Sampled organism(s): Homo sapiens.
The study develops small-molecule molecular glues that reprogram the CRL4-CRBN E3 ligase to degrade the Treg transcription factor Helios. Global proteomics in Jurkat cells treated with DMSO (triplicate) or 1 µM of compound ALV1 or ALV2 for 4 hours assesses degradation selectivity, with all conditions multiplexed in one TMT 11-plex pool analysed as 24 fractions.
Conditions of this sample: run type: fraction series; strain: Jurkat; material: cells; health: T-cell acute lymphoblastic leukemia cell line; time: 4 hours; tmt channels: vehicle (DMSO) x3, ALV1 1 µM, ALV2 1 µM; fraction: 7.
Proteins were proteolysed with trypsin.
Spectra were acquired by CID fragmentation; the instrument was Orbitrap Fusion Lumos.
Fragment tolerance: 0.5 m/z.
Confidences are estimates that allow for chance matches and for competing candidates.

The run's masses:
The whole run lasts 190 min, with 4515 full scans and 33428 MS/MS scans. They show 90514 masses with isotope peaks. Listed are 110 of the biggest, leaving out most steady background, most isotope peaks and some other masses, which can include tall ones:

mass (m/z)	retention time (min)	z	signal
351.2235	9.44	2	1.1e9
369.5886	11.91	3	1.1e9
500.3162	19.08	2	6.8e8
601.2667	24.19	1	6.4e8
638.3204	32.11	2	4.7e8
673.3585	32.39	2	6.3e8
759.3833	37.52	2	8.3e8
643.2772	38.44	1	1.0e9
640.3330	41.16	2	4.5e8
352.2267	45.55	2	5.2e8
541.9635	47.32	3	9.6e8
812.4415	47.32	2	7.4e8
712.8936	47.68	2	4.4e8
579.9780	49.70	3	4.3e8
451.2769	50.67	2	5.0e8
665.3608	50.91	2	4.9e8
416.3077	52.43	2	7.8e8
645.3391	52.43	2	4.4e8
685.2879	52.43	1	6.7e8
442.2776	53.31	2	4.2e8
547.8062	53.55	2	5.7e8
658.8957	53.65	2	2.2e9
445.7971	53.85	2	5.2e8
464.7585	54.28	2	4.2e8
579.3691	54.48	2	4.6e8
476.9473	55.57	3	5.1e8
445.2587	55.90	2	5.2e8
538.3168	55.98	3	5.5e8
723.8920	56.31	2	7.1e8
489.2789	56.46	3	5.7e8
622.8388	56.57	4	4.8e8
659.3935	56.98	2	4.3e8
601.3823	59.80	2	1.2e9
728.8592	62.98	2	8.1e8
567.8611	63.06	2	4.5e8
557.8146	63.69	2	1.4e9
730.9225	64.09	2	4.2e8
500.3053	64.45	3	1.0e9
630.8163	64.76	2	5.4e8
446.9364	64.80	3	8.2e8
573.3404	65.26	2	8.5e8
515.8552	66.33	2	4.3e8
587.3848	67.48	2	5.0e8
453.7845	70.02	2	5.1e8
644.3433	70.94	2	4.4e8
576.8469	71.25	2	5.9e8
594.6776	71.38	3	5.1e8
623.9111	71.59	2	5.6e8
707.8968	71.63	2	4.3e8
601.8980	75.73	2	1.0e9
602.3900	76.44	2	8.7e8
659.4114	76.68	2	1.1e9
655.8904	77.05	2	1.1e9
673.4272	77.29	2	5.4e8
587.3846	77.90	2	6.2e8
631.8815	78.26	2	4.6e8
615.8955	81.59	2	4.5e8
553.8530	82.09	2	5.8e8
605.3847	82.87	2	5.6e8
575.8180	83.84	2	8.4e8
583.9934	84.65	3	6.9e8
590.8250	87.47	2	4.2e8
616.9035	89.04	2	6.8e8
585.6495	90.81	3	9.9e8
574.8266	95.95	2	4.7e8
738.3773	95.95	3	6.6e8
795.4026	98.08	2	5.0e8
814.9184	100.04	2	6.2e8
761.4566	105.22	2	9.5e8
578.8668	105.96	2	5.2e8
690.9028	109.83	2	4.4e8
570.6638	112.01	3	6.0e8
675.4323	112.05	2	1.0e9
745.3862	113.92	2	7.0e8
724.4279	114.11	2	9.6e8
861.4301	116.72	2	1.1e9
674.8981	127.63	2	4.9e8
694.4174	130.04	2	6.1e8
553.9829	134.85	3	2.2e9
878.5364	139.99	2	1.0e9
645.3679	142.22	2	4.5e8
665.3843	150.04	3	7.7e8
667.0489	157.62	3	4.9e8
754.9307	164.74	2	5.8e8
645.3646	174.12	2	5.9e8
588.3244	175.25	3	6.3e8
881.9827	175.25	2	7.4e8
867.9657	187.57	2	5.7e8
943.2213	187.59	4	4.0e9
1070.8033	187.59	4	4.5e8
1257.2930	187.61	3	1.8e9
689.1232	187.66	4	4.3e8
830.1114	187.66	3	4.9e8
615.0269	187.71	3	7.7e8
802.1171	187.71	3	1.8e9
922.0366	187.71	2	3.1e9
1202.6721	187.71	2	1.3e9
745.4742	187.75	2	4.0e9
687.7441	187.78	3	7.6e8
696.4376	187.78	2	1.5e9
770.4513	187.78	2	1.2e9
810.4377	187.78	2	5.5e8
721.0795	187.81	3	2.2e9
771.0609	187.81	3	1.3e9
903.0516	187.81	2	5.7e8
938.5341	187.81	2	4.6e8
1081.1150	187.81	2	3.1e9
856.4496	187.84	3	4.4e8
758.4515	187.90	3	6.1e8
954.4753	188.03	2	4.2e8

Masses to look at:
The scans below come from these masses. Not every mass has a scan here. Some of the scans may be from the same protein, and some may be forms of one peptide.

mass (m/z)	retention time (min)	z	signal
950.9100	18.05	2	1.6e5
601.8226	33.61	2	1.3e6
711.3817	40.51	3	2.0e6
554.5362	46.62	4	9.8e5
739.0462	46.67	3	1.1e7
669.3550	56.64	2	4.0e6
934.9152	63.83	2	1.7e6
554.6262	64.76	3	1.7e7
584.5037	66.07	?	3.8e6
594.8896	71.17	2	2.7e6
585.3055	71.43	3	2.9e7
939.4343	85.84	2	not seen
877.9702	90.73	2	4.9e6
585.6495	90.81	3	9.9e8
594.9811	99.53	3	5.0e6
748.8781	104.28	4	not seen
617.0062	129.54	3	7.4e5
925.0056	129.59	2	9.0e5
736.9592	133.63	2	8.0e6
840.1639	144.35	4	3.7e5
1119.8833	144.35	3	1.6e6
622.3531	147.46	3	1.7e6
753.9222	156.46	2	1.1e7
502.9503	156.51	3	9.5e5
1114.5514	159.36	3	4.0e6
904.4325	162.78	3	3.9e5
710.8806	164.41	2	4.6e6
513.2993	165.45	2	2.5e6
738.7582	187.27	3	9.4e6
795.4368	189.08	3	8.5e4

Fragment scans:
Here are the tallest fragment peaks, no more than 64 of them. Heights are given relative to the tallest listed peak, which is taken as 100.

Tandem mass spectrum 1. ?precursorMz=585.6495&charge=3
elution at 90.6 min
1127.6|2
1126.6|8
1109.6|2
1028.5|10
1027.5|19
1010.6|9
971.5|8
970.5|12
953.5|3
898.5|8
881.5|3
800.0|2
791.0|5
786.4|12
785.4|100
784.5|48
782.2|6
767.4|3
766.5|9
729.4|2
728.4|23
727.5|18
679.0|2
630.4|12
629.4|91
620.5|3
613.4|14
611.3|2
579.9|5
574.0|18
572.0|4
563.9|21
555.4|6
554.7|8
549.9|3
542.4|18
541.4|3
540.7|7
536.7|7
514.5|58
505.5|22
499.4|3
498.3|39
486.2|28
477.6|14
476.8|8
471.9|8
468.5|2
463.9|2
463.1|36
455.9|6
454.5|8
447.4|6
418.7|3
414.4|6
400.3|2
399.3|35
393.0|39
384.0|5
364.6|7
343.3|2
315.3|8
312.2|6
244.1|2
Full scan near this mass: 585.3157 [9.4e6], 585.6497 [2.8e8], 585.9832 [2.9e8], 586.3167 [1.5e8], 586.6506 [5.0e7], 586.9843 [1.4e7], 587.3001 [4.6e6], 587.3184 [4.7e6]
Call: [TMT6plex]-LAQANGWGVMVSHR, very strong
Fragment ions: 312.2 (y(2)) | 399.3 (y(3)) | 498.3 (y(4)) | 629.4 (y(5)) | 728.4 (y(6)) | 785.4 (y(7)) | 572.0 (y(10)++) | 471.9 (y(13)+++) | 343.3 (b(1)) | 414.4 (b(2)) | 542.4 (b(3)) | 613.4 (b(4)) | 727.5 (b(5)) | 784.5 (b(6)) | 970.5 (b(7)) | 1027.5 (b(8)) | 1126.6 (b(9)) | 563.9 (b(9)++) | 679.0 (b(11)++) | 791.0 (b(13)++) | 611.3 (y(5)-H2O) | 766.5 (b(6)-H2O) | 476.8 (b(7)-H2O++) | 505.5 (b(8)-H2O++) | 1109.6 (b(9)-NH3) | 620.5 (b(10)-H2O++) | 315.3 (y(5)++ or a(1)) | 393.0 (y(7)++ or b(6)++) | 486.2 (y(8)++ or b(7)++) | 514.5 (b(8)++ or a(3)) | 1010.6 (y(9)-H2O or b(8)-NH3) | 400.3 (y(3) 13C) | 499.4 (y(4) 13C) | 630.4 (y(5) 13C) | 729.4 (y(6) 13C) | 786.4 (y(7) 13C) | 1127.6 (b(9) 13C)

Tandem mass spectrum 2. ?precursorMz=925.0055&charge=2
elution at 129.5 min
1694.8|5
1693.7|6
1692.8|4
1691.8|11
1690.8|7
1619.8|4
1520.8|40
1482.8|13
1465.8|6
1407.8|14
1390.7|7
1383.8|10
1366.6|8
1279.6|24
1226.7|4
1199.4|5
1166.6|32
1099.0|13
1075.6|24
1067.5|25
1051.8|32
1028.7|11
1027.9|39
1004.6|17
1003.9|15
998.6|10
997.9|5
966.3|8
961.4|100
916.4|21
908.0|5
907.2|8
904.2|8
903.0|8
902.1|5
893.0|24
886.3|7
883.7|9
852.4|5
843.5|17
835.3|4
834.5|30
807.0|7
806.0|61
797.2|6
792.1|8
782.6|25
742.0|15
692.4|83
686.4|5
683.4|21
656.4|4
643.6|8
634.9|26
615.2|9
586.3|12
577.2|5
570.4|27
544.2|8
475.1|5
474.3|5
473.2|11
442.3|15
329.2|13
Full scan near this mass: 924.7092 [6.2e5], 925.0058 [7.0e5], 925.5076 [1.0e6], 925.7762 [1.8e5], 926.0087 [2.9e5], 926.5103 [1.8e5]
Call: [TMT6plex]-VLQIVTNRDDVQGY, very strong
Fragment ions: 852.4 (y(7)) | 966.3 (y(8)) | 1067.5 (y(9)) | 1166.6 (y(10)) | 1279.6 (y(11)) | 1407.8 (y(12)) | 1520.8 (y(13)) | 329.2 (b(1)) | 442.3 (b(2)) | 570.4 (b(3)) | 683.4 (b(4)) | 782.6 (b(5)) | 883.7 (b(6)) | 634.9 (b(9)++) | 1383.8 (b(10)) | 692.4 (b(10)++) | 1482.8 (b(11)) | 742.0 (b(11)++) | 806.0 (b(12)++) | 834.5 (b(13)++) | 1390.7 (y(12)-NH3) | 1465.8 (b(11)-NH3)

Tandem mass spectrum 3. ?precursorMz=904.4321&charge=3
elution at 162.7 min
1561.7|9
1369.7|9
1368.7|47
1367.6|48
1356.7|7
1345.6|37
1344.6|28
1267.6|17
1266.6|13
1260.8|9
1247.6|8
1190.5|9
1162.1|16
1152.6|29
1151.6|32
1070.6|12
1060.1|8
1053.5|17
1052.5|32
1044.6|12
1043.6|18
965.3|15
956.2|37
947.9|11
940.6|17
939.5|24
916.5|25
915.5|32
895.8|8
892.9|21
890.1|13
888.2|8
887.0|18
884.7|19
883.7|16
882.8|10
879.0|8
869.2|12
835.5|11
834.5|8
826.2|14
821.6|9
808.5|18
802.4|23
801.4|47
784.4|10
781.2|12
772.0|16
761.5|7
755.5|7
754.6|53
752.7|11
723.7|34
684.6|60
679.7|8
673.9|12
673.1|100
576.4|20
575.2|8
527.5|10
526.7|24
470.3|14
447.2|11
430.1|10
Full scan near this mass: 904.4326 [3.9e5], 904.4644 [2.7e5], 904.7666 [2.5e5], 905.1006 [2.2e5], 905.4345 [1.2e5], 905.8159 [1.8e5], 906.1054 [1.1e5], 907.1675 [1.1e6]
Call: [TMT6plex]-SLC[Carbamidomethyl]SMMIVDTPGFQNPEQGGSAR, very strong
Fragment ions: 447.2 (y(5)) | 575.2 (y(6)) | 801.4 (y(8)) | 915.5 (y(9)) | 1043.6 (y(10)) | 1190.5 (y(11)) | 1247.6 (y(12)) | 1344.6 (y(13)) | 673.1 (y(13)++) | 723.7 (y(14)++) | 781.2 (y(15)++) | 887.0 (y(17)++) | 808.5 (b(5)) | 939.5 (b(6)) | 1052.5 (b(7)) | 1151.6 (b(8)) | 576.4 (b(8)++) | 1266.6 (b(9)) | 1367.6 (b(10)) | 684.6 (b(10)++) | 761.5 (b(12)++) | 956.2 (b(15)++) | 784.4 (y(8)-NH3) | 772.0 (y(15)-H2O++) | 890.1 (b(14)-H2O++) | 1060.1 (b(17)-H2O++) | 802.4 (y(8) 13C) | 940.6 (b(6) 13C) | 1044.6 (y(10) 13C) | 1053.5 (b(7) 13C) | 1152.6 (b(8) 13C) | 1368.7 (b(10) 13C)

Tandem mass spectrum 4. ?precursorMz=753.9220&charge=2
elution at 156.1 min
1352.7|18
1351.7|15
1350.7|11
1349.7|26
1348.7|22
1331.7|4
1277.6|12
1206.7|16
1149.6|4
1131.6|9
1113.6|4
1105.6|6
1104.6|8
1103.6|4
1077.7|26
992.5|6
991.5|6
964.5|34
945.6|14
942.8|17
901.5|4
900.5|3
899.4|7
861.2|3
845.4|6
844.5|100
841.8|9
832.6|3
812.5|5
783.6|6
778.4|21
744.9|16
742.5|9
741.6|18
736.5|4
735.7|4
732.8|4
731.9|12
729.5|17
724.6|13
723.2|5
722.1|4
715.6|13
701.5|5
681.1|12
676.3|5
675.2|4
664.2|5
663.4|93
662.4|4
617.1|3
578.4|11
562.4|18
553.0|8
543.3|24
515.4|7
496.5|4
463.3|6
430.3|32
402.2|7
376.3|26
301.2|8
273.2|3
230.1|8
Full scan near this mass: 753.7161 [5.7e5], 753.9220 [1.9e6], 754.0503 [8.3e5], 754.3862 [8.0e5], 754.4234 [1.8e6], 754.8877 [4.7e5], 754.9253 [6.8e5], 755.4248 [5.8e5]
Call: [TMT6plex]-AELWDTWK[TMT6plex], very strong
Fragment ions: 376.3 (y(1)) | 562.4 (y(2)) | 663.4 (y(3)) | 778.4 (y(4)) | 964.5 (y(5)) | 1077.7 (y(6)) | 1206.7 (y(7)) | 301.2 (b(1)) | 430.3 (b(2)) | 543.3 (b(3)) | 729.5 (b(4)) | 844.5 (b(5)) | 945.6 (b(6)) | 1131.6 (b(7)) | 1113.6 (b(7)-H2O) | 273.2 (a(1)) | 402.2 (a(2)) | 515.4 (a(3)) | 701.5 (a(4)) | 1103.6 (a(7)) | 744.9 (precursor-H2O++) | 845.4 (b(5) 13C)

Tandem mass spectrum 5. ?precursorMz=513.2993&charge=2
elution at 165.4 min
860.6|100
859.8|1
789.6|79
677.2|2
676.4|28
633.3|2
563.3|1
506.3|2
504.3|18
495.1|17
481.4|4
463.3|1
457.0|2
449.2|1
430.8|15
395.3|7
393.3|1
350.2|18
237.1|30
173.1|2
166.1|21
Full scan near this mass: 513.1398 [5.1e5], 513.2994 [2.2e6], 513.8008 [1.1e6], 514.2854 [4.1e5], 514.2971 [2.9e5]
Call: [TMT6plex]-YLGLLAM[Oxidation], very strong
Fragment ions: 166.1 (y(1)) | 237.1 (y(2)) | 350.2 (y(3)) | 393.3 (b(1)) | 506.3 (b(2)) | 563.3 (b(3)) | 676.4 (b(4)) | 789.6 (b(5)) | 860.6 (b(6)) | 504.3 (precursor-H2O++)

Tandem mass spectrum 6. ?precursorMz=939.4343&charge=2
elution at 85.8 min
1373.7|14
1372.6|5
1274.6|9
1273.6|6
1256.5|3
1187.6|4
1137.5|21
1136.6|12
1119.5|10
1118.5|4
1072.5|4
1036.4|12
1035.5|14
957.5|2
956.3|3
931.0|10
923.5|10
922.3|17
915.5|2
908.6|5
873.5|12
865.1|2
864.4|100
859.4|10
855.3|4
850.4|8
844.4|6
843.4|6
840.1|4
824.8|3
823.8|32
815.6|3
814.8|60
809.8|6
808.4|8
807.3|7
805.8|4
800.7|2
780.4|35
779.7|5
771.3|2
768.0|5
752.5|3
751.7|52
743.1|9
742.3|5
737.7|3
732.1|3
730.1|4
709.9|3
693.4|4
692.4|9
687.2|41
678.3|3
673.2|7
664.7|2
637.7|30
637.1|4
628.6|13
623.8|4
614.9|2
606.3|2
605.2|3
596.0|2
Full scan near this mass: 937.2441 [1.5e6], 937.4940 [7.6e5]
Call: [TMT6plex]-AFEDDDITHVEGSVD, very strong
Fragment ions: 605.2 (y(6)) | 742.3 (y(7)) | 843.4 (y(8)) | 956.3 (y(9)) | 692.4 (b(4)) | 807.3 (b(5)) | 922.3 (b(6)) | 1035.5 (b(7)) | 1136.6 (b(8)) | 1273.6 (b(9)) | 1372.6 (b(10)) | 687.2 (b(10)++) | 751.7 (b(11)++) | 823.8 (b(13)++) | 1118.5 (b(8)-H2O) | 693.4 (b(4) 13C)

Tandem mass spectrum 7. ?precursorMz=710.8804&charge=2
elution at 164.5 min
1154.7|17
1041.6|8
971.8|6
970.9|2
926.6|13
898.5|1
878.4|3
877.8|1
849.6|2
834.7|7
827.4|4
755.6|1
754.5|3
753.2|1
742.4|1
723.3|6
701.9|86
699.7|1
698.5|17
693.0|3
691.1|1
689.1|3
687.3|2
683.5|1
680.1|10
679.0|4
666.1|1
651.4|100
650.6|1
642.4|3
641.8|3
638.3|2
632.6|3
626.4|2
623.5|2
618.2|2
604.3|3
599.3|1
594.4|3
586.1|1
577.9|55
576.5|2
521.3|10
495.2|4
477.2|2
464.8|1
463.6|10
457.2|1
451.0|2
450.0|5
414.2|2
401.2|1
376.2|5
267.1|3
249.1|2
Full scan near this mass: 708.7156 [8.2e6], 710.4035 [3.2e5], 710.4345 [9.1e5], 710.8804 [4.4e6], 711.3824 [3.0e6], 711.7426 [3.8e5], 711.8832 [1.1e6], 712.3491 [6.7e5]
Call: [TMT6plex]-GNPTVEVDLFT, very strong
Fragment ions: 267.1 (y(2)) | 495.2 (y(4)) | 594.4 (y(5)) | 723.3 (y(6)) | 698.5 (b(5)) | 827.4 (b(6)) | 926.6 (b(7)) | 1041.6 (b(8)) | 1154.7 (b(9)) | 477.2 (y(4)-H2O) | 701.9 (precursor-H2O++) | 699.7 (b(5) 13C)

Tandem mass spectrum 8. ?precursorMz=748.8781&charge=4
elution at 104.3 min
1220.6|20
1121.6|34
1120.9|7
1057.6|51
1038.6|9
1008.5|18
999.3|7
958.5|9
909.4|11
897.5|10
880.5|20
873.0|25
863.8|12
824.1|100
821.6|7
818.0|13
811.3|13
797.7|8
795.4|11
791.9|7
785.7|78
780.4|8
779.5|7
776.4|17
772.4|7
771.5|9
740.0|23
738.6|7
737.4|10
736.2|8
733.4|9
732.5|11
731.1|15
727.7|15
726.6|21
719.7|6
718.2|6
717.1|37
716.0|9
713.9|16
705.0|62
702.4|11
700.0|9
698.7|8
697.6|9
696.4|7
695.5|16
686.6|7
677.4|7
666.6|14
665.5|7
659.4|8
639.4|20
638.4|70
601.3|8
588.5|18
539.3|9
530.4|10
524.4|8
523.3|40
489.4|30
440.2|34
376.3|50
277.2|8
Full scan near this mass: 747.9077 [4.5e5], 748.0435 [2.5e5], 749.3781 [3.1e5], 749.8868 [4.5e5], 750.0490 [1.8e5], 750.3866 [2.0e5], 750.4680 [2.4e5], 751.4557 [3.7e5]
Call: [TMT6plex]-NTVDLVTTC[Carbamidomethyl]HIHSSSDDEIDFK[TMT6plex] picked at isotope +1, moderate
Fragment ions: 376.3 (y(1)) | 523.3 (y(2)) | 638.4 (y(3)) | 880.5 (y(5)) | 659.4 (b(4)) | 999.3 (b(16)++) | 666.6 (b(16)+++) | 705.0 (b(17)+++) | 1120.9 (b(18)++) | 785.7 (b(19)+++) | 824.1 (b(20)+++) | 873.0 (b(21)+++) | 811.3 (b(12)++ or y(12)++) | 524.4 (y(2) 13C) | 639.4 (y(3) 13C)

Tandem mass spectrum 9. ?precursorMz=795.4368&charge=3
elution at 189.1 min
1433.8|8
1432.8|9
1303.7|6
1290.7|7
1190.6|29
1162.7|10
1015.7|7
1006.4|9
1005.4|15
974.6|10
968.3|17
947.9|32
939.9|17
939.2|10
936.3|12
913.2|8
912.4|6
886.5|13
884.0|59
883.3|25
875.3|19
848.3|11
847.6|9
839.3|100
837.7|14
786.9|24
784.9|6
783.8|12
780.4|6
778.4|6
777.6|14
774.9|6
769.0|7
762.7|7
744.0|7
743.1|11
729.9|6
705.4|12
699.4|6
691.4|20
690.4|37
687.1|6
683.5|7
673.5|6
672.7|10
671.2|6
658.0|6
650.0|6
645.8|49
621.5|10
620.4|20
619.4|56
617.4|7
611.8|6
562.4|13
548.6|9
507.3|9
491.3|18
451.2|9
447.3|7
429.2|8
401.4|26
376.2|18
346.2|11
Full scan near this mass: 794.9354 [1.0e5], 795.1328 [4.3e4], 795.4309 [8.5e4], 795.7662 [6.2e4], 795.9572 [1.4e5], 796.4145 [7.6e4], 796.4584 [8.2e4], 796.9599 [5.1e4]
Call: unassigned

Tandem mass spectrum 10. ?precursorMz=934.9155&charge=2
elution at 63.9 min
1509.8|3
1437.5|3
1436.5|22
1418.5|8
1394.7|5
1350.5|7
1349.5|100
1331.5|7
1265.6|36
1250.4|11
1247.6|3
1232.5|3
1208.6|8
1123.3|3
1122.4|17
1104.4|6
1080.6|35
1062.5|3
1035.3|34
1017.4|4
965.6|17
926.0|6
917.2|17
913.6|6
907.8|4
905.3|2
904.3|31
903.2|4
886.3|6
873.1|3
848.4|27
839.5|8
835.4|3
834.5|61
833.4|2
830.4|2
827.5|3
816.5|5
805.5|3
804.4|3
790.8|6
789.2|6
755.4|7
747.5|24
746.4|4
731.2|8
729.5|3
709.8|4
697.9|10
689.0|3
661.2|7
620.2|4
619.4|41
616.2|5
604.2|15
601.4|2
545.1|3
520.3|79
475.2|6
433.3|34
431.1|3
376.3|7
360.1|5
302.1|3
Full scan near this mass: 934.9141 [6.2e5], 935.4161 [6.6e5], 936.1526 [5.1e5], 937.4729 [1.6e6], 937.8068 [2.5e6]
Call: [Acetyl]-MDADEGQDMSQVSGK[TMT6plex], very strong
Fragment ions: 376.3 (y(1)) | 433.3 (y(2)) | 520.3 (y(3)) | 619.4 (y(4)) | 747.5 (y(5)) | 834.5 (y(6)) | 965.6 (y(7)) | 1080.6 (y(8)) | 1208.6 (y(9)) | 1265.6 (y(10)) | 1394.7 (y(11)) | 697.9 (y(11)++) | 1509.8 (y(12)) | 755.4 (y(12)++) | 848.4 (y(14)++) | 360.1 (b(3)) | 475.2 (b(4)) | 604.2 (b(5)) | 661.2 (b(6)) | 789.2 (b(7)) | 904.3 (b(8)) | 1035.3 (b(9)) | 1122.4 (b(10)) | 1250.4 (b(11)) | 1349.5 (b(12)) | 1436.5 (b(13)) | 601.4 (y(4)-H2O) | 729.5 (y(5)-H2O) | 816.5 (y(6)-H2O) | 1062.5 (y(8)-H2O) | 1247.6 (y(10)-H2O) | 886.3 (b(8)-H2O) | 1017.4 (b(9)-H2O) | 1104.4 (b(10)-H2O) | 1232.5 (b(11)-H2O) | 1331.5 (b(12)-H2O) | 1418.5 (b(13)-H2O) | 926.0 (precursor-H2O++) | 620.2 (y(4) 13C) | 835.4 (y(6) 13C) | 905.3 (b(8) 13C) | 1123.3 (b(10) 13C) | 1350.5 (b(12) 13C) | 1437.5 (b(13) 13C)

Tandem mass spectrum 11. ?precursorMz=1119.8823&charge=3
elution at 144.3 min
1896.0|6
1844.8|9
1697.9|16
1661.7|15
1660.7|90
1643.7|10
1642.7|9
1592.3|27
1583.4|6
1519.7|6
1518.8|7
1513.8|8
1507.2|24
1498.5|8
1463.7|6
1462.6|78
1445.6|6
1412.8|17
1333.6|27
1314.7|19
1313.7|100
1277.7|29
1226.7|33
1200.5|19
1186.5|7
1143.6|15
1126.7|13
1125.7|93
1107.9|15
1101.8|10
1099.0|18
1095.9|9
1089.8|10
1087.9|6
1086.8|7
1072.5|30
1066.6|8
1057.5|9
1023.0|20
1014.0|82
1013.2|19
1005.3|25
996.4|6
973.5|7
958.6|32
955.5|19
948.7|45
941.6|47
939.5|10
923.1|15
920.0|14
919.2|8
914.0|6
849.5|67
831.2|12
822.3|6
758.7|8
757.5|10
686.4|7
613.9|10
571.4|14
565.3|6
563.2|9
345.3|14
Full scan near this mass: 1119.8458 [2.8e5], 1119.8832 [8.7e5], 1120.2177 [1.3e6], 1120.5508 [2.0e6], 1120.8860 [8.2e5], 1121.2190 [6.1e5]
Call: [TMT6plex]-DPSSNDINGGM[Oxidation]EPTPSTVSTPSPSADLLGLR, very strong
Fragment ions: 571.4 (y(5)) | 686.4 (y(6)) | 757.5 (y(7)) | 941.6 (y(9)) | 1125.7 (y(11)) | 1226.7 (y(12)) | 613.9 (y(12)++) | 1313.7 (y(13)) | 1412.8 (y(14)) | 1513.8 (y(15)) | 1697.9 (y(17)) | 849.5 (y(17)++) | 1896.0 (y(19)) | 948.7 (y(19)++) | 1013.2 (y(20)++) | 1086.8 (y(21)++) | 1143.6 (y(23)++) | 958.6 (b(7)) | 1072.5 (b(8)) | 565.3 (b(9)++) | 1186.5 (b(10)) | 1333.6 (b(11)) | 1462.6 (b(12)) | 1660.7 (b(14)) | 1844.8 (b(16)) | 923.1 (b(16)++) | 973.5 (b(17)++) | 1023.0 (b(18)++) | 1066.6 (b(19)++) | 1592.3 (b(30)++) | 939.5 (y(19)-H2O++) | 1445.6 (b(12)-NH3) | 1642.7 (b(14)-H2O) | 1643.7 (b(14)-NH3) | 914.0 (b(16)-H2O++) | 1014.0 (b(18)-H2O++) | 1057.5 (b(19)-H2O++) | 1583.4 (b(30)-H2O++) | 345.3 (y(3) or b(1)) | 1200.5 (y(24)++ or b(22)-H2O++) | 1498.5 (b(28)-H2O++ or y(30)-H2O++) | 1507.2 (y(30)++ or b(28)++) | 1126.7 (y(11) 13C) | 1463.7 (b(12) 13C) | 1661.7 (b(14) 13C)

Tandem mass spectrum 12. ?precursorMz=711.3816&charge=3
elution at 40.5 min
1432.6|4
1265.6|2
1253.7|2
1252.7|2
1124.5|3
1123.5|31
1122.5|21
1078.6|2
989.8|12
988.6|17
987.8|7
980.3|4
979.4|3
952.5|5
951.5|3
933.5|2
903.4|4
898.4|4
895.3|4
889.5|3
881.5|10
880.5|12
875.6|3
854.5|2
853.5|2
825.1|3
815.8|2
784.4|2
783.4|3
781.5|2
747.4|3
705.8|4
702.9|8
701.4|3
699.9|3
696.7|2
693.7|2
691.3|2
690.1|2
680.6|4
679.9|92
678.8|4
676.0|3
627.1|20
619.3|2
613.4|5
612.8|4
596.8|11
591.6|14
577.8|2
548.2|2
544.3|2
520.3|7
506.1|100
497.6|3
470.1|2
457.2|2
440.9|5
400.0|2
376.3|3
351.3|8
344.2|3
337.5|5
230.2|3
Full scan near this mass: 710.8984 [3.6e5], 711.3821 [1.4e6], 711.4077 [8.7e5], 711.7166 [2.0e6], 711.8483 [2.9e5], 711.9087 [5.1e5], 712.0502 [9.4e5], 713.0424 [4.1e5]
Call: [TMT6plex]-NK[TMT6plex]PPDGNAPPNSFYR, very strong
Fragment ions: 783.4 (y(6)) | 880.5 (y(7)) | 440.9 (y(7)++) | 951.5 (y(8)) | 1122.5 (y(10)) | 895.3 (y(14)++) | 344.2 (b(1)) | 701.4 (b(2)) | 351.3 (b(2)++) | 400.0 (b(3)++) | 506.1 (b(5)++) | 591.6 (b(7)++) | 1252.7 (b(8)) | 627.1 (b(8)++) | 933.5 (y(8)-H2O) | 784.4 (y(6) 13C)

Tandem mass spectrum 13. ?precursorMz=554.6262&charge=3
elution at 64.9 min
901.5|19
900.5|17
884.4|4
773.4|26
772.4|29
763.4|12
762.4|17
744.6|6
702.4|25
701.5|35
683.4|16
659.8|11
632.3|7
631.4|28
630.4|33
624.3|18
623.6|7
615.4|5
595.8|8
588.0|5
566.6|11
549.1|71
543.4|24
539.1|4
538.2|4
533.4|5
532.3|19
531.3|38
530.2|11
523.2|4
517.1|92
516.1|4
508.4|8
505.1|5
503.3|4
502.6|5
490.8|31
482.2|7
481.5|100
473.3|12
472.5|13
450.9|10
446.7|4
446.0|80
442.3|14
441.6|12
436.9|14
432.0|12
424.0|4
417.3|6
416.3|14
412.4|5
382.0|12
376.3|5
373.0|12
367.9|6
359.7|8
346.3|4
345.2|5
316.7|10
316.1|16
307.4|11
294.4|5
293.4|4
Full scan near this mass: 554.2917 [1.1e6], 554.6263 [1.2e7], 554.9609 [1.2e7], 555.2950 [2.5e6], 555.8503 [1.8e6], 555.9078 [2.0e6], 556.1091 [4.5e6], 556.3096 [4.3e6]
Call: [TMT6plex]-YHTMQAAVDAVAR, very strong
Fragment ions: 345.2 (y(3)) | 416.3 (y(4)) | 531.3 (y(5)) | 630.4 (y(6)) | 701.5 (y(7)) | 772.4 (y(8)) | 900.5 (y(9)) | 450.9 (y(9)++) | 530.2 (b(2)) | 762.4 (b(4)) | 382.0 (b(4)++) | 446.0 (b(5)++) | 481.5 (b(6)++) | 517.1 (b(7)++) | 659.8 (b(10)++) | 683.4 (y(7)-H2O) | 316.1 (y(6)++ or b(3)++) | 566.6 (b(8)++ or y(11)++)

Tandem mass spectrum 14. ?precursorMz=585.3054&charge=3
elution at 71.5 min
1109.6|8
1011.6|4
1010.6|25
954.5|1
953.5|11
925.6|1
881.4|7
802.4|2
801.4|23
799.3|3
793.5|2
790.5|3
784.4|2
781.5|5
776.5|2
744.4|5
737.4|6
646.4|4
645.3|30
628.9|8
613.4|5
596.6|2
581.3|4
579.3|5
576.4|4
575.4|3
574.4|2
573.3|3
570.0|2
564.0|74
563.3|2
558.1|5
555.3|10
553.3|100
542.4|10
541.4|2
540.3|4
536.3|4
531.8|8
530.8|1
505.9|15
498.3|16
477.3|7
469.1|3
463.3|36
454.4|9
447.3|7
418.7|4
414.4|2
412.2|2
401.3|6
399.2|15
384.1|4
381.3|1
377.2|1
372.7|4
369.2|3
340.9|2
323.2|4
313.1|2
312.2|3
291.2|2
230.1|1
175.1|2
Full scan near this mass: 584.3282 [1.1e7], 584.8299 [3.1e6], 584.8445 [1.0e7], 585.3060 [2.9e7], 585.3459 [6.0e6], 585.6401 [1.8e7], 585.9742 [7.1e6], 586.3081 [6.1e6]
Compared with scan 1, the neutral mass is about 1.03 Da lighter. The peaks in common include that scan's b(2), b(3), b(4), y(2), y(3) and y(4).
Call: [TMT6plex]-LAQAN[Ammonia-loss]GWGVM[Oxidation]VSHR, moderate
Fragment ions: 175.1 (y(1)) | 312.2 (y(2)) | 399.2 (y(3)) | 498.3 (y(4)) | 645.3 (y(5)) | 323.2 (y(5)++) | 744.4 (y(6)) | 372.7 (y(6)++) | 801.4 (y(7)) | 401.3 (y(7)++) | 414.4 (b(2)) | 542.4 (b(3)) | 613.4 (b(4)) | 953.5 (b(7)) | 477.3 (b(7)++) | 1010.6 (b(8)) | 505.9 (b(8)++) | 1109.6 (b(9)) | 555.3 (b(9)++) | 628.9 (b(10)++) | 790.5 (b(13)++) | 646.4 (y(5) 13C) | 802.4 (y(7) 13C) | 954.5 (b(7) 13C) | 1011.6 (b(8) 13C)

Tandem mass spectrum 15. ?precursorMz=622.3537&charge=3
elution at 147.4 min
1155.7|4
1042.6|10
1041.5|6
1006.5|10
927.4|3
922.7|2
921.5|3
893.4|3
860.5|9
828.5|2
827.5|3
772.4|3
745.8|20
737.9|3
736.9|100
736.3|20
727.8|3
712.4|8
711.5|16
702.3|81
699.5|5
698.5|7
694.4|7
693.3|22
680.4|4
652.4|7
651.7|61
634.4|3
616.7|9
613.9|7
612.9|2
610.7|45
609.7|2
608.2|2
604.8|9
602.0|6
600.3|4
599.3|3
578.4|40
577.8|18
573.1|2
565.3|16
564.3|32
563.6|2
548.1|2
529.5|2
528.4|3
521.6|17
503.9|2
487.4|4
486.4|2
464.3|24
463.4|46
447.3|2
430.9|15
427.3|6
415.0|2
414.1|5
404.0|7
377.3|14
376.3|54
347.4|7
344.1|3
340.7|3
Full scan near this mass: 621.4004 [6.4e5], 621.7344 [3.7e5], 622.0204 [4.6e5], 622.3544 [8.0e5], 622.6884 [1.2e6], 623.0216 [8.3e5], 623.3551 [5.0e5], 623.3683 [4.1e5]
Against scan 7, the neutral mass is about 444.29 Da heavier. Shared peaks include that scan's b(5), b(6) and b(8). Moved by the same mass: that scan's y(2) to 711.5 (y(4) here).
Call: [TMT6plex]-GNPTVEVDLFTSK[TMT6plex], very strong
Fragment ions: 376.3 (y(1)) | 463.4 (y(2)) | 564.3 (y(3)) | 711.5 (y(4)) | 599.3 (b(4)) | 698.5 (b(5)) | 827.5 (b(6)) | 1041.5 (b(8)) | 521.6 (b(8)++) | 577.8 (b(9)++) | 651.7 (b(10)++) | 702.3 (b(11)++) | 745.8 (b(12)++) | 680.4 (b(5)-H2O) | 736.3 (b(12)-H2O++) | 616.7 (precursor-H2O+++) | 377.3 (y(1) 13C) | 565.3 (y(3) 13C) | 712.4 (y(4) 13C) | 828.5 (b(6) 13C)

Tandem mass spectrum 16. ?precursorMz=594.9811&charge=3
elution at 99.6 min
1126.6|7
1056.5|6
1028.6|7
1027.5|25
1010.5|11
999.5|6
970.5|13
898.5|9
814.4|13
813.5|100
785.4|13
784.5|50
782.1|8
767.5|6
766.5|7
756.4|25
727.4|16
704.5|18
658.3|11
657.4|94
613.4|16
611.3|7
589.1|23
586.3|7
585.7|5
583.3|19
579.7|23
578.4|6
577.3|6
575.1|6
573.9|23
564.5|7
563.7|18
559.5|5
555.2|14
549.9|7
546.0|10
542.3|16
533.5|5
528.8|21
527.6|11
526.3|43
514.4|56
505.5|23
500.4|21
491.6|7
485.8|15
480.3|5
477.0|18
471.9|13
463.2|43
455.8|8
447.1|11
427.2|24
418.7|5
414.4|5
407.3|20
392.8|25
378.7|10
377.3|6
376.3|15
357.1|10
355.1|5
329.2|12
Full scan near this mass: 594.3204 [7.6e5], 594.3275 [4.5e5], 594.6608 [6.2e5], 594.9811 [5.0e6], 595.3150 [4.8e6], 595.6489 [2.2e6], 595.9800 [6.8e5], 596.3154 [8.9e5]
Compared with scan 1, this peptide measures about 27.99 Da heavier. Shared peaks include scan 1's b(3), b(4), b(5), b(6), b(7), b(8), b(9) and b(9)++. Moved by the same mass: scan 1's y(3) to 427.2, y(4) to 526.3, y(5) to 657.4, y(6) to 756.4, y(7) to 813.5.
Call: [TMT6plex]-LAQANGWGVMVS[Formyl]HR, strong
Fragment ions: 427.2 (y(3)) | 526.3 (y(4)) | 657.4 (y(5)) | 329.2 (y(5)++) | 756.4 (y(6)) | 378.7 (y(6)++) | 813.5 (y(7)) | 407.3 (y(7)++) | 999.5 (y(8)) | 500.4 (y(8)++) | 1056.5 (y(9)) | 528.8 (y(9)++) | 585.7 (y(10)++) | 414.4 (b(2)) | 542.3 (b(3)) | 613.4 (b(4)) | 727.4 (b(5)) | 784.5 (b(6)) | 970.5 (b(7)) | 485.8 (b(7)++) | 1027.5 (b(8)) | 1126.6 (b(9)) | 563.7 (b(9)++) | 766.5 (b(6)-H2O) | 477.0 (b(7)-H2O++) | 505.5 (b(8)-H2O++) | 514.4 (a(3) or b(8)++) | 589.1 (precursor-H2O+++) | 658.3 (y(5) 13C) | 785.4 (b(6) 13C) | 814.4 (y(7) 13C) | 1028.6 (b(8) 13C)

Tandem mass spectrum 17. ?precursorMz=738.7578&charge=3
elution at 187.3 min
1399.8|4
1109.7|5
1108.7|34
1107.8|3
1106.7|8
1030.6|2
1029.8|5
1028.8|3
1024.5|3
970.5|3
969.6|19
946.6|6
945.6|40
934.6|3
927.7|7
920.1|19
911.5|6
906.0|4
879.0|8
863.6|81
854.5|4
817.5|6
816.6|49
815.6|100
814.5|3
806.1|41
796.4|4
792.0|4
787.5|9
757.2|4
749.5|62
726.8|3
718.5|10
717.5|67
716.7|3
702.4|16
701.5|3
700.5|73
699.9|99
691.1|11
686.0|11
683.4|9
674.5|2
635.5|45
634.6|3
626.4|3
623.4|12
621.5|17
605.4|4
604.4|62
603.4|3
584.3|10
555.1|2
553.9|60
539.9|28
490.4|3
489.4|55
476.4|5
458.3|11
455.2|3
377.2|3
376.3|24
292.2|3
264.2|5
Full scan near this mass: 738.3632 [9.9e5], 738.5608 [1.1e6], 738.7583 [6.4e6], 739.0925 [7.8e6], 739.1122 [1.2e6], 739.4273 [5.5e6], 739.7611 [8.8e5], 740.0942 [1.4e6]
Call: [TMT6plex]-VEPFLPGHYEVLDLK[TMT6plex], very strong
Fragment ions: 376.3 (y(1)) | 489.4 (y(2)) | 604.4 (y(3)) | 717.5 (y(4)) | 816.6 (y(5)) | 945.6 (y(6)) | 1108.7 (y(7)) | 623.4 (y(8)++) | 1399.8 (y(10)) | 757.2 (y(11)++) | 879.0 (y(13)++) | 458.3 (b(2)) | 702.4 (b(4)) | 815.6 (b(5)) | 969.6 (b(7)) | 1106.7 (b(8)) | 553.9 (b(8)++) | 635.5 (b(9)++) | 699.9 (b(10)++) | 749.5 (b(11)++) | 806.1 (b(12)++) | 863.6 (b(13)++) | 920.1 (b(14)++) | 927.7 (y(6)-H2O) | 934.6 (y(14)-H2O++) | 476.4 (b(7)-H2O++) | 626.4 (b(9)-H2O++) | 691.1 (b(10)-H2O++) | 854.5 (b(13)-H2O++) | 787.5 (a(5)) | 377.2 (y(1) 13C) | 490.4 (y(2) 13C) | 605.4 (y(3) 13C) | 718.5 (y(4) 13C) | 817.5 (y(5) 13C) | 946.6 (y(6) 13C) | 970.5 (b(7) 13C) | 1107.8 (b(8) 13C) | 1109.7 (y(7) 13C)

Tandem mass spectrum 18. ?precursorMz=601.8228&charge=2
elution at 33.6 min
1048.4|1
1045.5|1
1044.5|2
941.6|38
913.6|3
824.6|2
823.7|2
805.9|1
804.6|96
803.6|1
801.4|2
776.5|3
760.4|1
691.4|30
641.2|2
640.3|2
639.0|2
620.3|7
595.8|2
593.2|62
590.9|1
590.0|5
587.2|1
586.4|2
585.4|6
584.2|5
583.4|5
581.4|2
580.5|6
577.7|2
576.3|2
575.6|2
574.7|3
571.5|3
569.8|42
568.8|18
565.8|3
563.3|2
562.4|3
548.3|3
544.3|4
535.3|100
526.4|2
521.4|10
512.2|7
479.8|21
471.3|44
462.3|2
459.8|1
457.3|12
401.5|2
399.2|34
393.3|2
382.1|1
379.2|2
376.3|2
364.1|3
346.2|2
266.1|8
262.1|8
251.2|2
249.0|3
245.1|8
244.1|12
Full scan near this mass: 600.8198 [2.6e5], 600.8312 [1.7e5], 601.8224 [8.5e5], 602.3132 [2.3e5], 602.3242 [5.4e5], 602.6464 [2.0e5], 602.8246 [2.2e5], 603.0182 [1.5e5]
Call: [TMT6plex]-YQVAIHQD, very strong
Fragment ions: 262.1 (y(2)) | 399.2 (y(3)) | 512.2 (y(4)) | 583.4 (y(5)) | 393.3 (b(1)) | 521.4 (b(2)) | 620.3 (b(3)) | 691.4 (b(4)) | 804.6 (b(5)) | 941.6 (b(6)) | 471.3 (b(6)++) | 535.3 (b(7)++) | 244.1 (y(2)-H2O) | 776.5 (a(5)) | 913.6 (a(6)) | 593.2 (precursor-H2O++)

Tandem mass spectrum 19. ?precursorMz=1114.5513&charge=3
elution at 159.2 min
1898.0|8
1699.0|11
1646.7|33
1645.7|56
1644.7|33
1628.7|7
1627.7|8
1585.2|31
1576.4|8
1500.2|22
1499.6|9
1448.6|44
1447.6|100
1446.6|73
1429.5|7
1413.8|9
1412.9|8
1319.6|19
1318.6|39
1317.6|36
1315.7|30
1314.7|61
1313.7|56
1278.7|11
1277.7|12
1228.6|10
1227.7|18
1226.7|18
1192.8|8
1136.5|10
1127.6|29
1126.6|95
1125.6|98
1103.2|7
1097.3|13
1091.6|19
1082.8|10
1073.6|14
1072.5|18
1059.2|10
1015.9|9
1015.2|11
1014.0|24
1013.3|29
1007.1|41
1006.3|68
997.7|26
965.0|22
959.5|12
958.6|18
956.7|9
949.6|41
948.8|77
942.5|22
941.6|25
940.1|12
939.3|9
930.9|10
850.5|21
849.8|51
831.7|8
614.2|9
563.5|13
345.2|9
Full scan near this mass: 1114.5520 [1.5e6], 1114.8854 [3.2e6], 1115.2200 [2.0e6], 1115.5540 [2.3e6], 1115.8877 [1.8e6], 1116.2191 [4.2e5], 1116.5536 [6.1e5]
Compared with scan 11, this peptide measures about 15.99 Da lighter. Recurring here: that scan's y(9), y(11), y(12), y(13), y(14), y(17)++, y(19)++ and y(20)++. Shifted by that mass, divided by the ion's charge: that scan's b(11) to 1317.6, b(12) to 1446.6, b(14) to 1644.7, b(18)++ to 1015.2.
Call: [TMT6plex]-DPSSNDINGGMEPTPSTVSTPSPSADLLGLR, strong
Fragment ions: 941.6 (y(9)) | 1125.6 (y(11)) | 563.5 (y(11)++) | 1226.7 (y(12)) | 1313.7 (y(13)) | 1412.9 (y(14)) | 849.8 (y(17)++) | 948.8 (y(19)++) | 1013.3 (y(20)++) | 1192.8 (y(24)++) | 958.6 (b(7)) | 1072.5 (b(8)) | 1317.6 (b(11)) | 1446.6 (b(12)) | 1644.7 (b(14)) | 1015.2 (b(18)++) | 1429.5 (b(12)-NH3) | 1627.7 (b(14)-NH3) | 956.7 (b(17)-H2O++) | 345.2 (y(3) or b(1)) | 1499.6 (y(30)++ or b(28)++) | 959.5 (b(7) 13C) | 1073.6 (b(8) 13C) | 1413.8 (y(14) 13C) | 1628.7 (b(14)-NH3 13C)

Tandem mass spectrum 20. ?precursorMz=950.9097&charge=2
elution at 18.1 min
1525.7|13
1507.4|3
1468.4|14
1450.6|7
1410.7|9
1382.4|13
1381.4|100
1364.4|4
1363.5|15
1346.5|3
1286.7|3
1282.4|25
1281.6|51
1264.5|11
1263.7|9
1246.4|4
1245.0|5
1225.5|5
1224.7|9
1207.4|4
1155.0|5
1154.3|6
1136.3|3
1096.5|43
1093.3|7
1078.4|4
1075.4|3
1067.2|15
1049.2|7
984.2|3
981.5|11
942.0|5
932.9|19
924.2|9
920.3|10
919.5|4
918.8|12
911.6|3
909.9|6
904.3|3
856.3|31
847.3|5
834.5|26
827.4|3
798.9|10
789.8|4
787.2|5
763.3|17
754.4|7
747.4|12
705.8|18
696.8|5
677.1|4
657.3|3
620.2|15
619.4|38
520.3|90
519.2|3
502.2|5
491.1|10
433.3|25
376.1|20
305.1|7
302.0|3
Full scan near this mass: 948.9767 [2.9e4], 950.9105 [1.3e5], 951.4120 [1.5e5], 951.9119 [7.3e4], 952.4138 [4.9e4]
Compared with scan 10, the neutral mass is about 31.99 Da heavier. Recurring here: scan 10's y(2), y(3), y(4), y(5) and y(6). Moved by the same mass: scan 10's b(9) to 1067.2, b(10) to 1154.3, b(11) to 1282.4, b(12) to 1381.4, b(13) to 1468.4.
Call: [Acetyl]-M[Oxidation]DADEGQDM[Oxidation]SQVSGK[TMT6plex], very strong
Fragment ions: 433.3 (y(2)) | 520.3 (y(3)) | 619.4 (y(4)) | 747.4 (y(5)) | 834.5 (y(6)) | 981.5 (y(7)) | 1096.5 (y(8)) | 1224.7 (y(9)) | 1281.6 (y(10)) | 1410.7 (y(11)) | 705.8 (y(11)++) | 1525.7 (y(12)) | 763.3 (y(12)++) | 798.9 (y(13)++) | 856.3 (y(14)++) | 305.1 (b(2)) | 376.1 (b(3)) | 491.1 (b(4)) | 677.1 (b(6)) | 920.3 (b(8)) | 1067.2 (b(9)) | 1154.3 (b(10)) | 1282.4 (b(11)) | 1381.4 (b(12)) | 1468.4 (b(13)) | 502.2 (y(3)-H2O) | 1263.7 (y(10)-H2O) | 696.8 (y(11)-H2O++) | 847.3 (y(14)-H2O++) | 787.2 (b(7)-H2O) | 1049.2 (b(9)-H2O) | 1136.3 (b(10)-H2O) | 1363.5 (b(12)-H2O) | 1450.6 (b(13)-H2O) | 1507.4 (b(14)-H2O) | 1264.5 (y(10)-NH3 or b(11)-H2O) | 942.0 (precursor-H2O++) | 1225.5 (y(9) 13C) | 1382.4 (b(12) 13C)

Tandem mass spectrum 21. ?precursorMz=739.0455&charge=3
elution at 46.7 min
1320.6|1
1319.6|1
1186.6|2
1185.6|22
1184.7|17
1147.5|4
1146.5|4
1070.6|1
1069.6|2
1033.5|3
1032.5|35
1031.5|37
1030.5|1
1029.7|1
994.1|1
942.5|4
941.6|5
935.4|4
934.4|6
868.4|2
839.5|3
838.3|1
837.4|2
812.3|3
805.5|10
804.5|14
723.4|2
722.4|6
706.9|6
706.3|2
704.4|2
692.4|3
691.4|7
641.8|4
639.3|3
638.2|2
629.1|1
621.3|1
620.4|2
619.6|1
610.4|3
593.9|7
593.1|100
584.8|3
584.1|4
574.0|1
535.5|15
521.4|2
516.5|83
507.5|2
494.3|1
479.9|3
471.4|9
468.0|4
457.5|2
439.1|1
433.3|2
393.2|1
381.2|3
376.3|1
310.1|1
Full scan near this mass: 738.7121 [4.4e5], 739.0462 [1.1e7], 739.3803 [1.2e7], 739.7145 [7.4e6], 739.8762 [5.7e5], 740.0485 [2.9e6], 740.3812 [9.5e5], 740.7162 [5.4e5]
Against scan 18, this peptide measures about 1012.48 Da heavier. The peaks in common include that scan's b(4), b(5), b(6) and b(7)++.
Call: [TMT6plex]-YQVAIHQDPPDEC[Carbamidomethyl]GK[TMT6plex], very strong
Fragment ions: 433.3 (y(2)) | 722.4 (y(4)) | 934.4 (y(6)) | 468.0 (y(6)++) | 1031.5 (y(7)) | 516.5 (y(7)++) | 1146.5 (y(8)) | 706.3 (y(10)++) | 691.4 (b(4)) | 804.5 (b(5)) | 941.6 (b(6)) | 1069.6 (b(7)) | 535.5 (b(7)++) | 1184.7 (b(8)) | 593.1 (b(8)++) | 471.4 (b(6)++ or y(10)+++) | 692.4 (b(4) 13C) | 723.4 (y(4) 13C) | 935.4 (y(6) 13C) | 1070.6 (b(7) 13C)

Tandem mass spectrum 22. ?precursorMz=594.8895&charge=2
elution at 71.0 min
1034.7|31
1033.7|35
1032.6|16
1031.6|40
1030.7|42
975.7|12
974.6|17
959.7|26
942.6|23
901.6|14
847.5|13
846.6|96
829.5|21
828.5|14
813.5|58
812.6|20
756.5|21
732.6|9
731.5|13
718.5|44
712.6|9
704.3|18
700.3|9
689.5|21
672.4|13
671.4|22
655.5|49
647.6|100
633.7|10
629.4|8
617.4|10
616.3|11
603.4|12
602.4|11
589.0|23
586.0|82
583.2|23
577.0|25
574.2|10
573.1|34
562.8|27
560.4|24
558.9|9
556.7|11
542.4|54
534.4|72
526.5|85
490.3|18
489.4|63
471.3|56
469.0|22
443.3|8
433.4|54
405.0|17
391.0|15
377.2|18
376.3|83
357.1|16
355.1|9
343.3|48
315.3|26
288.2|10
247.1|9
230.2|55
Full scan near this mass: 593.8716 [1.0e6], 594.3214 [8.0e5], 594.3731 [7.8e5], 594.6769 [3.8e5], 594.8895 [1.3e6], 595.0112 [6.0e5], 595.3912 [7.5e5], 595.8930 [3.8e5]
Call: [TMT6plex]-IQAITGK[TMT6plex], strong or [TMT6plex]-LQALTGK[TMT6plex], very weak
The sequence fits with Ile and with Leu.
Fragment ions, assuming the first: 376.3 (y(1)) | 433.4 (y(2)) | 534.4 (y(3)) | 647.6 (y(4)) | 718.5 (y(5)) | 846.6 (y(6)) | 343.3 (b(1)) | 471.3 (b(2)) | 542.4 (b(3)) | 655.5 (b(4)) | 756.5 (b(5)) | 813.5 (b(6)) | 828.5 (y(6)-H2O) | 829.5 (y(6)-NH3) | 315.3 (a(1)) | 443.3 (a(2)) | 586.0 (precursor-H2O++) | 377.2 (y(1) 13C) | 847.5 (y(6) 13C)

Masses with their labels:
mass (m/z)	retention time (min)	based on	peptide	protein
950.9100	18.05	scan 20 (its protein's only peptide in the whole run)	[Acetyl]-M[Oxidation]DADEGQDM[Oxidation]SQVSGK[TMT6plex]	IKZF1 (rests on one peptide)
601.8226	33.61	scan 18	[TMT6plex]-YQVAIHQD	ATE1
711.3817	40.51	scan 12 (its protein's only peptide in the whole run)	[TMT6plex]-NK[TMT6plex]PPDGNAPPNSFYR	BTRC (rests on one peptide)
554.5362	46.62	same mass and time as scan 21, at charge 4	[TMT6plex]-YQVAIHQDPPDEC[Carbamidomethyl]GK[TMT6plex]	ATE1
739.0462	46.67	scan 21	[TMT6plex]-YQVAIHQDPPDEC[Carbamidomethyl]GK[TMT6plex]	ATE1
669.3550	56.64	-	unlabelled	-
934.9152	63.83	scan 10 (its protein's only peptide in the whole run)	[Acetyl]-MDADEGQDMSQVSGK[TMT6plex]	IKZF1 (rests on one peptide)
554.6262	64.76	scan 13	[TMT6plex]-YHTMQAAVDAVAR	NOC4L
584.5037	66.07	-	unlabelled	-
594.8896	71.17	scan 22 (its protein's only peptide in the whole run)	[TMT6plex]-IQAITGK[TMT6plex]	BAZ2A (or a close relative) (rests on one peptide)
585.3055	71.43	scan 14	[TMT6plex]-LAQAN[Ammonia-loss]GWGVM[Oxidation]VSHR (uncertain)	ENO1, if the peptide is right
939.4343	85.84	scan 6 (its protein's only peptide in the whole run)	[TMT6plex]-AFEDDDITHVEGSVD	OLA1 (rests on one peptide)
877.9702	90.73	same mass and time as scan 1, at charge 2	[TMT6plex]-LAQANGWGVMVSHR	ENO1
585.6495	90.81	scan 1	[TMT6plex]-LAQANGWGVMVSHR	ENO1
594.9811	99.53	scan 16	[TMT6plex]-LAQANGWGVMVS[Formyl]HR	ENO1
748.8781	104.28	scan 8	[TMT6plex]-NTVDLVTTC[Carbamidomethyl]HIHSSSDDEIDFK[TMT6plex] picked at isotope +1 (uncertain)	PPP6R3, if the peptide is right
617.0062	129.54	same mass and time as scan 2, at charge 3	[TMT6plex]-VLQIVTNRDDVQGY	AP2A1
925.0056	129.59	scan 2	[TMT6plex]-VLQIVTNRDDVQGY	AP2A1
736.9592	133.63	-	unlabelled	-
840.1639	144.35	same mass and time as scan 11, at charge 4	[TMT6plex]-DPSSNDINGGM[Oxidation]EPTPSTVSTPSPSADLLGLR	AP2A1
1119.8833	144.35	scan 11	[TMT6plex]-DPSSNDINGGM[Oxidation]EPTPSTVSTPSPSADLLGLR	AP2A1
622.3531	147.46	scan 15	[TMT6plex]-GNPTVEVDLFTSK[TMT6plex]	ENO1
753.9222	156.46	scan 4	[TMT6plex]-AELWDTWK[TMT6plex]	NOC4L
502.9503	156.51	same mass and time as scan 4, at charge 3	[TMT6plex]-AELWDTWK[TMT6plex]	NOC4L
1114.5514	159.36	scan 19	[TMT6plex]-DPSSNDINGGMEPTPSTVSTPSPSADLLGLR	AP2A1
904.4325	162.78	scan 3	[TMT6plex]-SLC[Carbamidomethyl]SMMIVDTPGFQNPEQGGSAR	MYO18A
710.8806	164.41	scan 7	[TMT6plex]-GNPTVEVDLFT	ENO1
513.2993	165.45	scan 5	[TMT6plex]-YLGLLAM[Oxidation]	AP3D1
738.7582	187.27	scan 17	[TMT6plex]-VEPFLPGHYEVLDLK[TMT6plex]	ASNS
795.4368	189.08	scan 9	unlabelled	-

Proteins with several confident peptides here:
- Scans 1, 7, 15 and 16: 3 peptides of Alpha-enolase (ENO1, P06733). These scans cover residues 16-28 and 359-372 of its 434 residues. Scan 14 may belong here too.
- Scans 2, 11 and 19: 2 peptides of AP-2 complex subunit alpha-1 (AP2A1, O95782). These scans cover residues 465-478 and 634-664 of its 977 residues.
- Scans 4 and 13: 2 peptides of Nucleolar complex protein 4 homolog (NOC4L, Q9BVI4). These scans cover residues 182-194 and 234-241 of its 516 residues.
- Scans 18 and 21: 2 peptides of Isoform ATE1-2 of Arginyl-tRNA--protein transferase 1 (ATE1, O95260-2). These scans cover residues 298-312 of its 518 residues.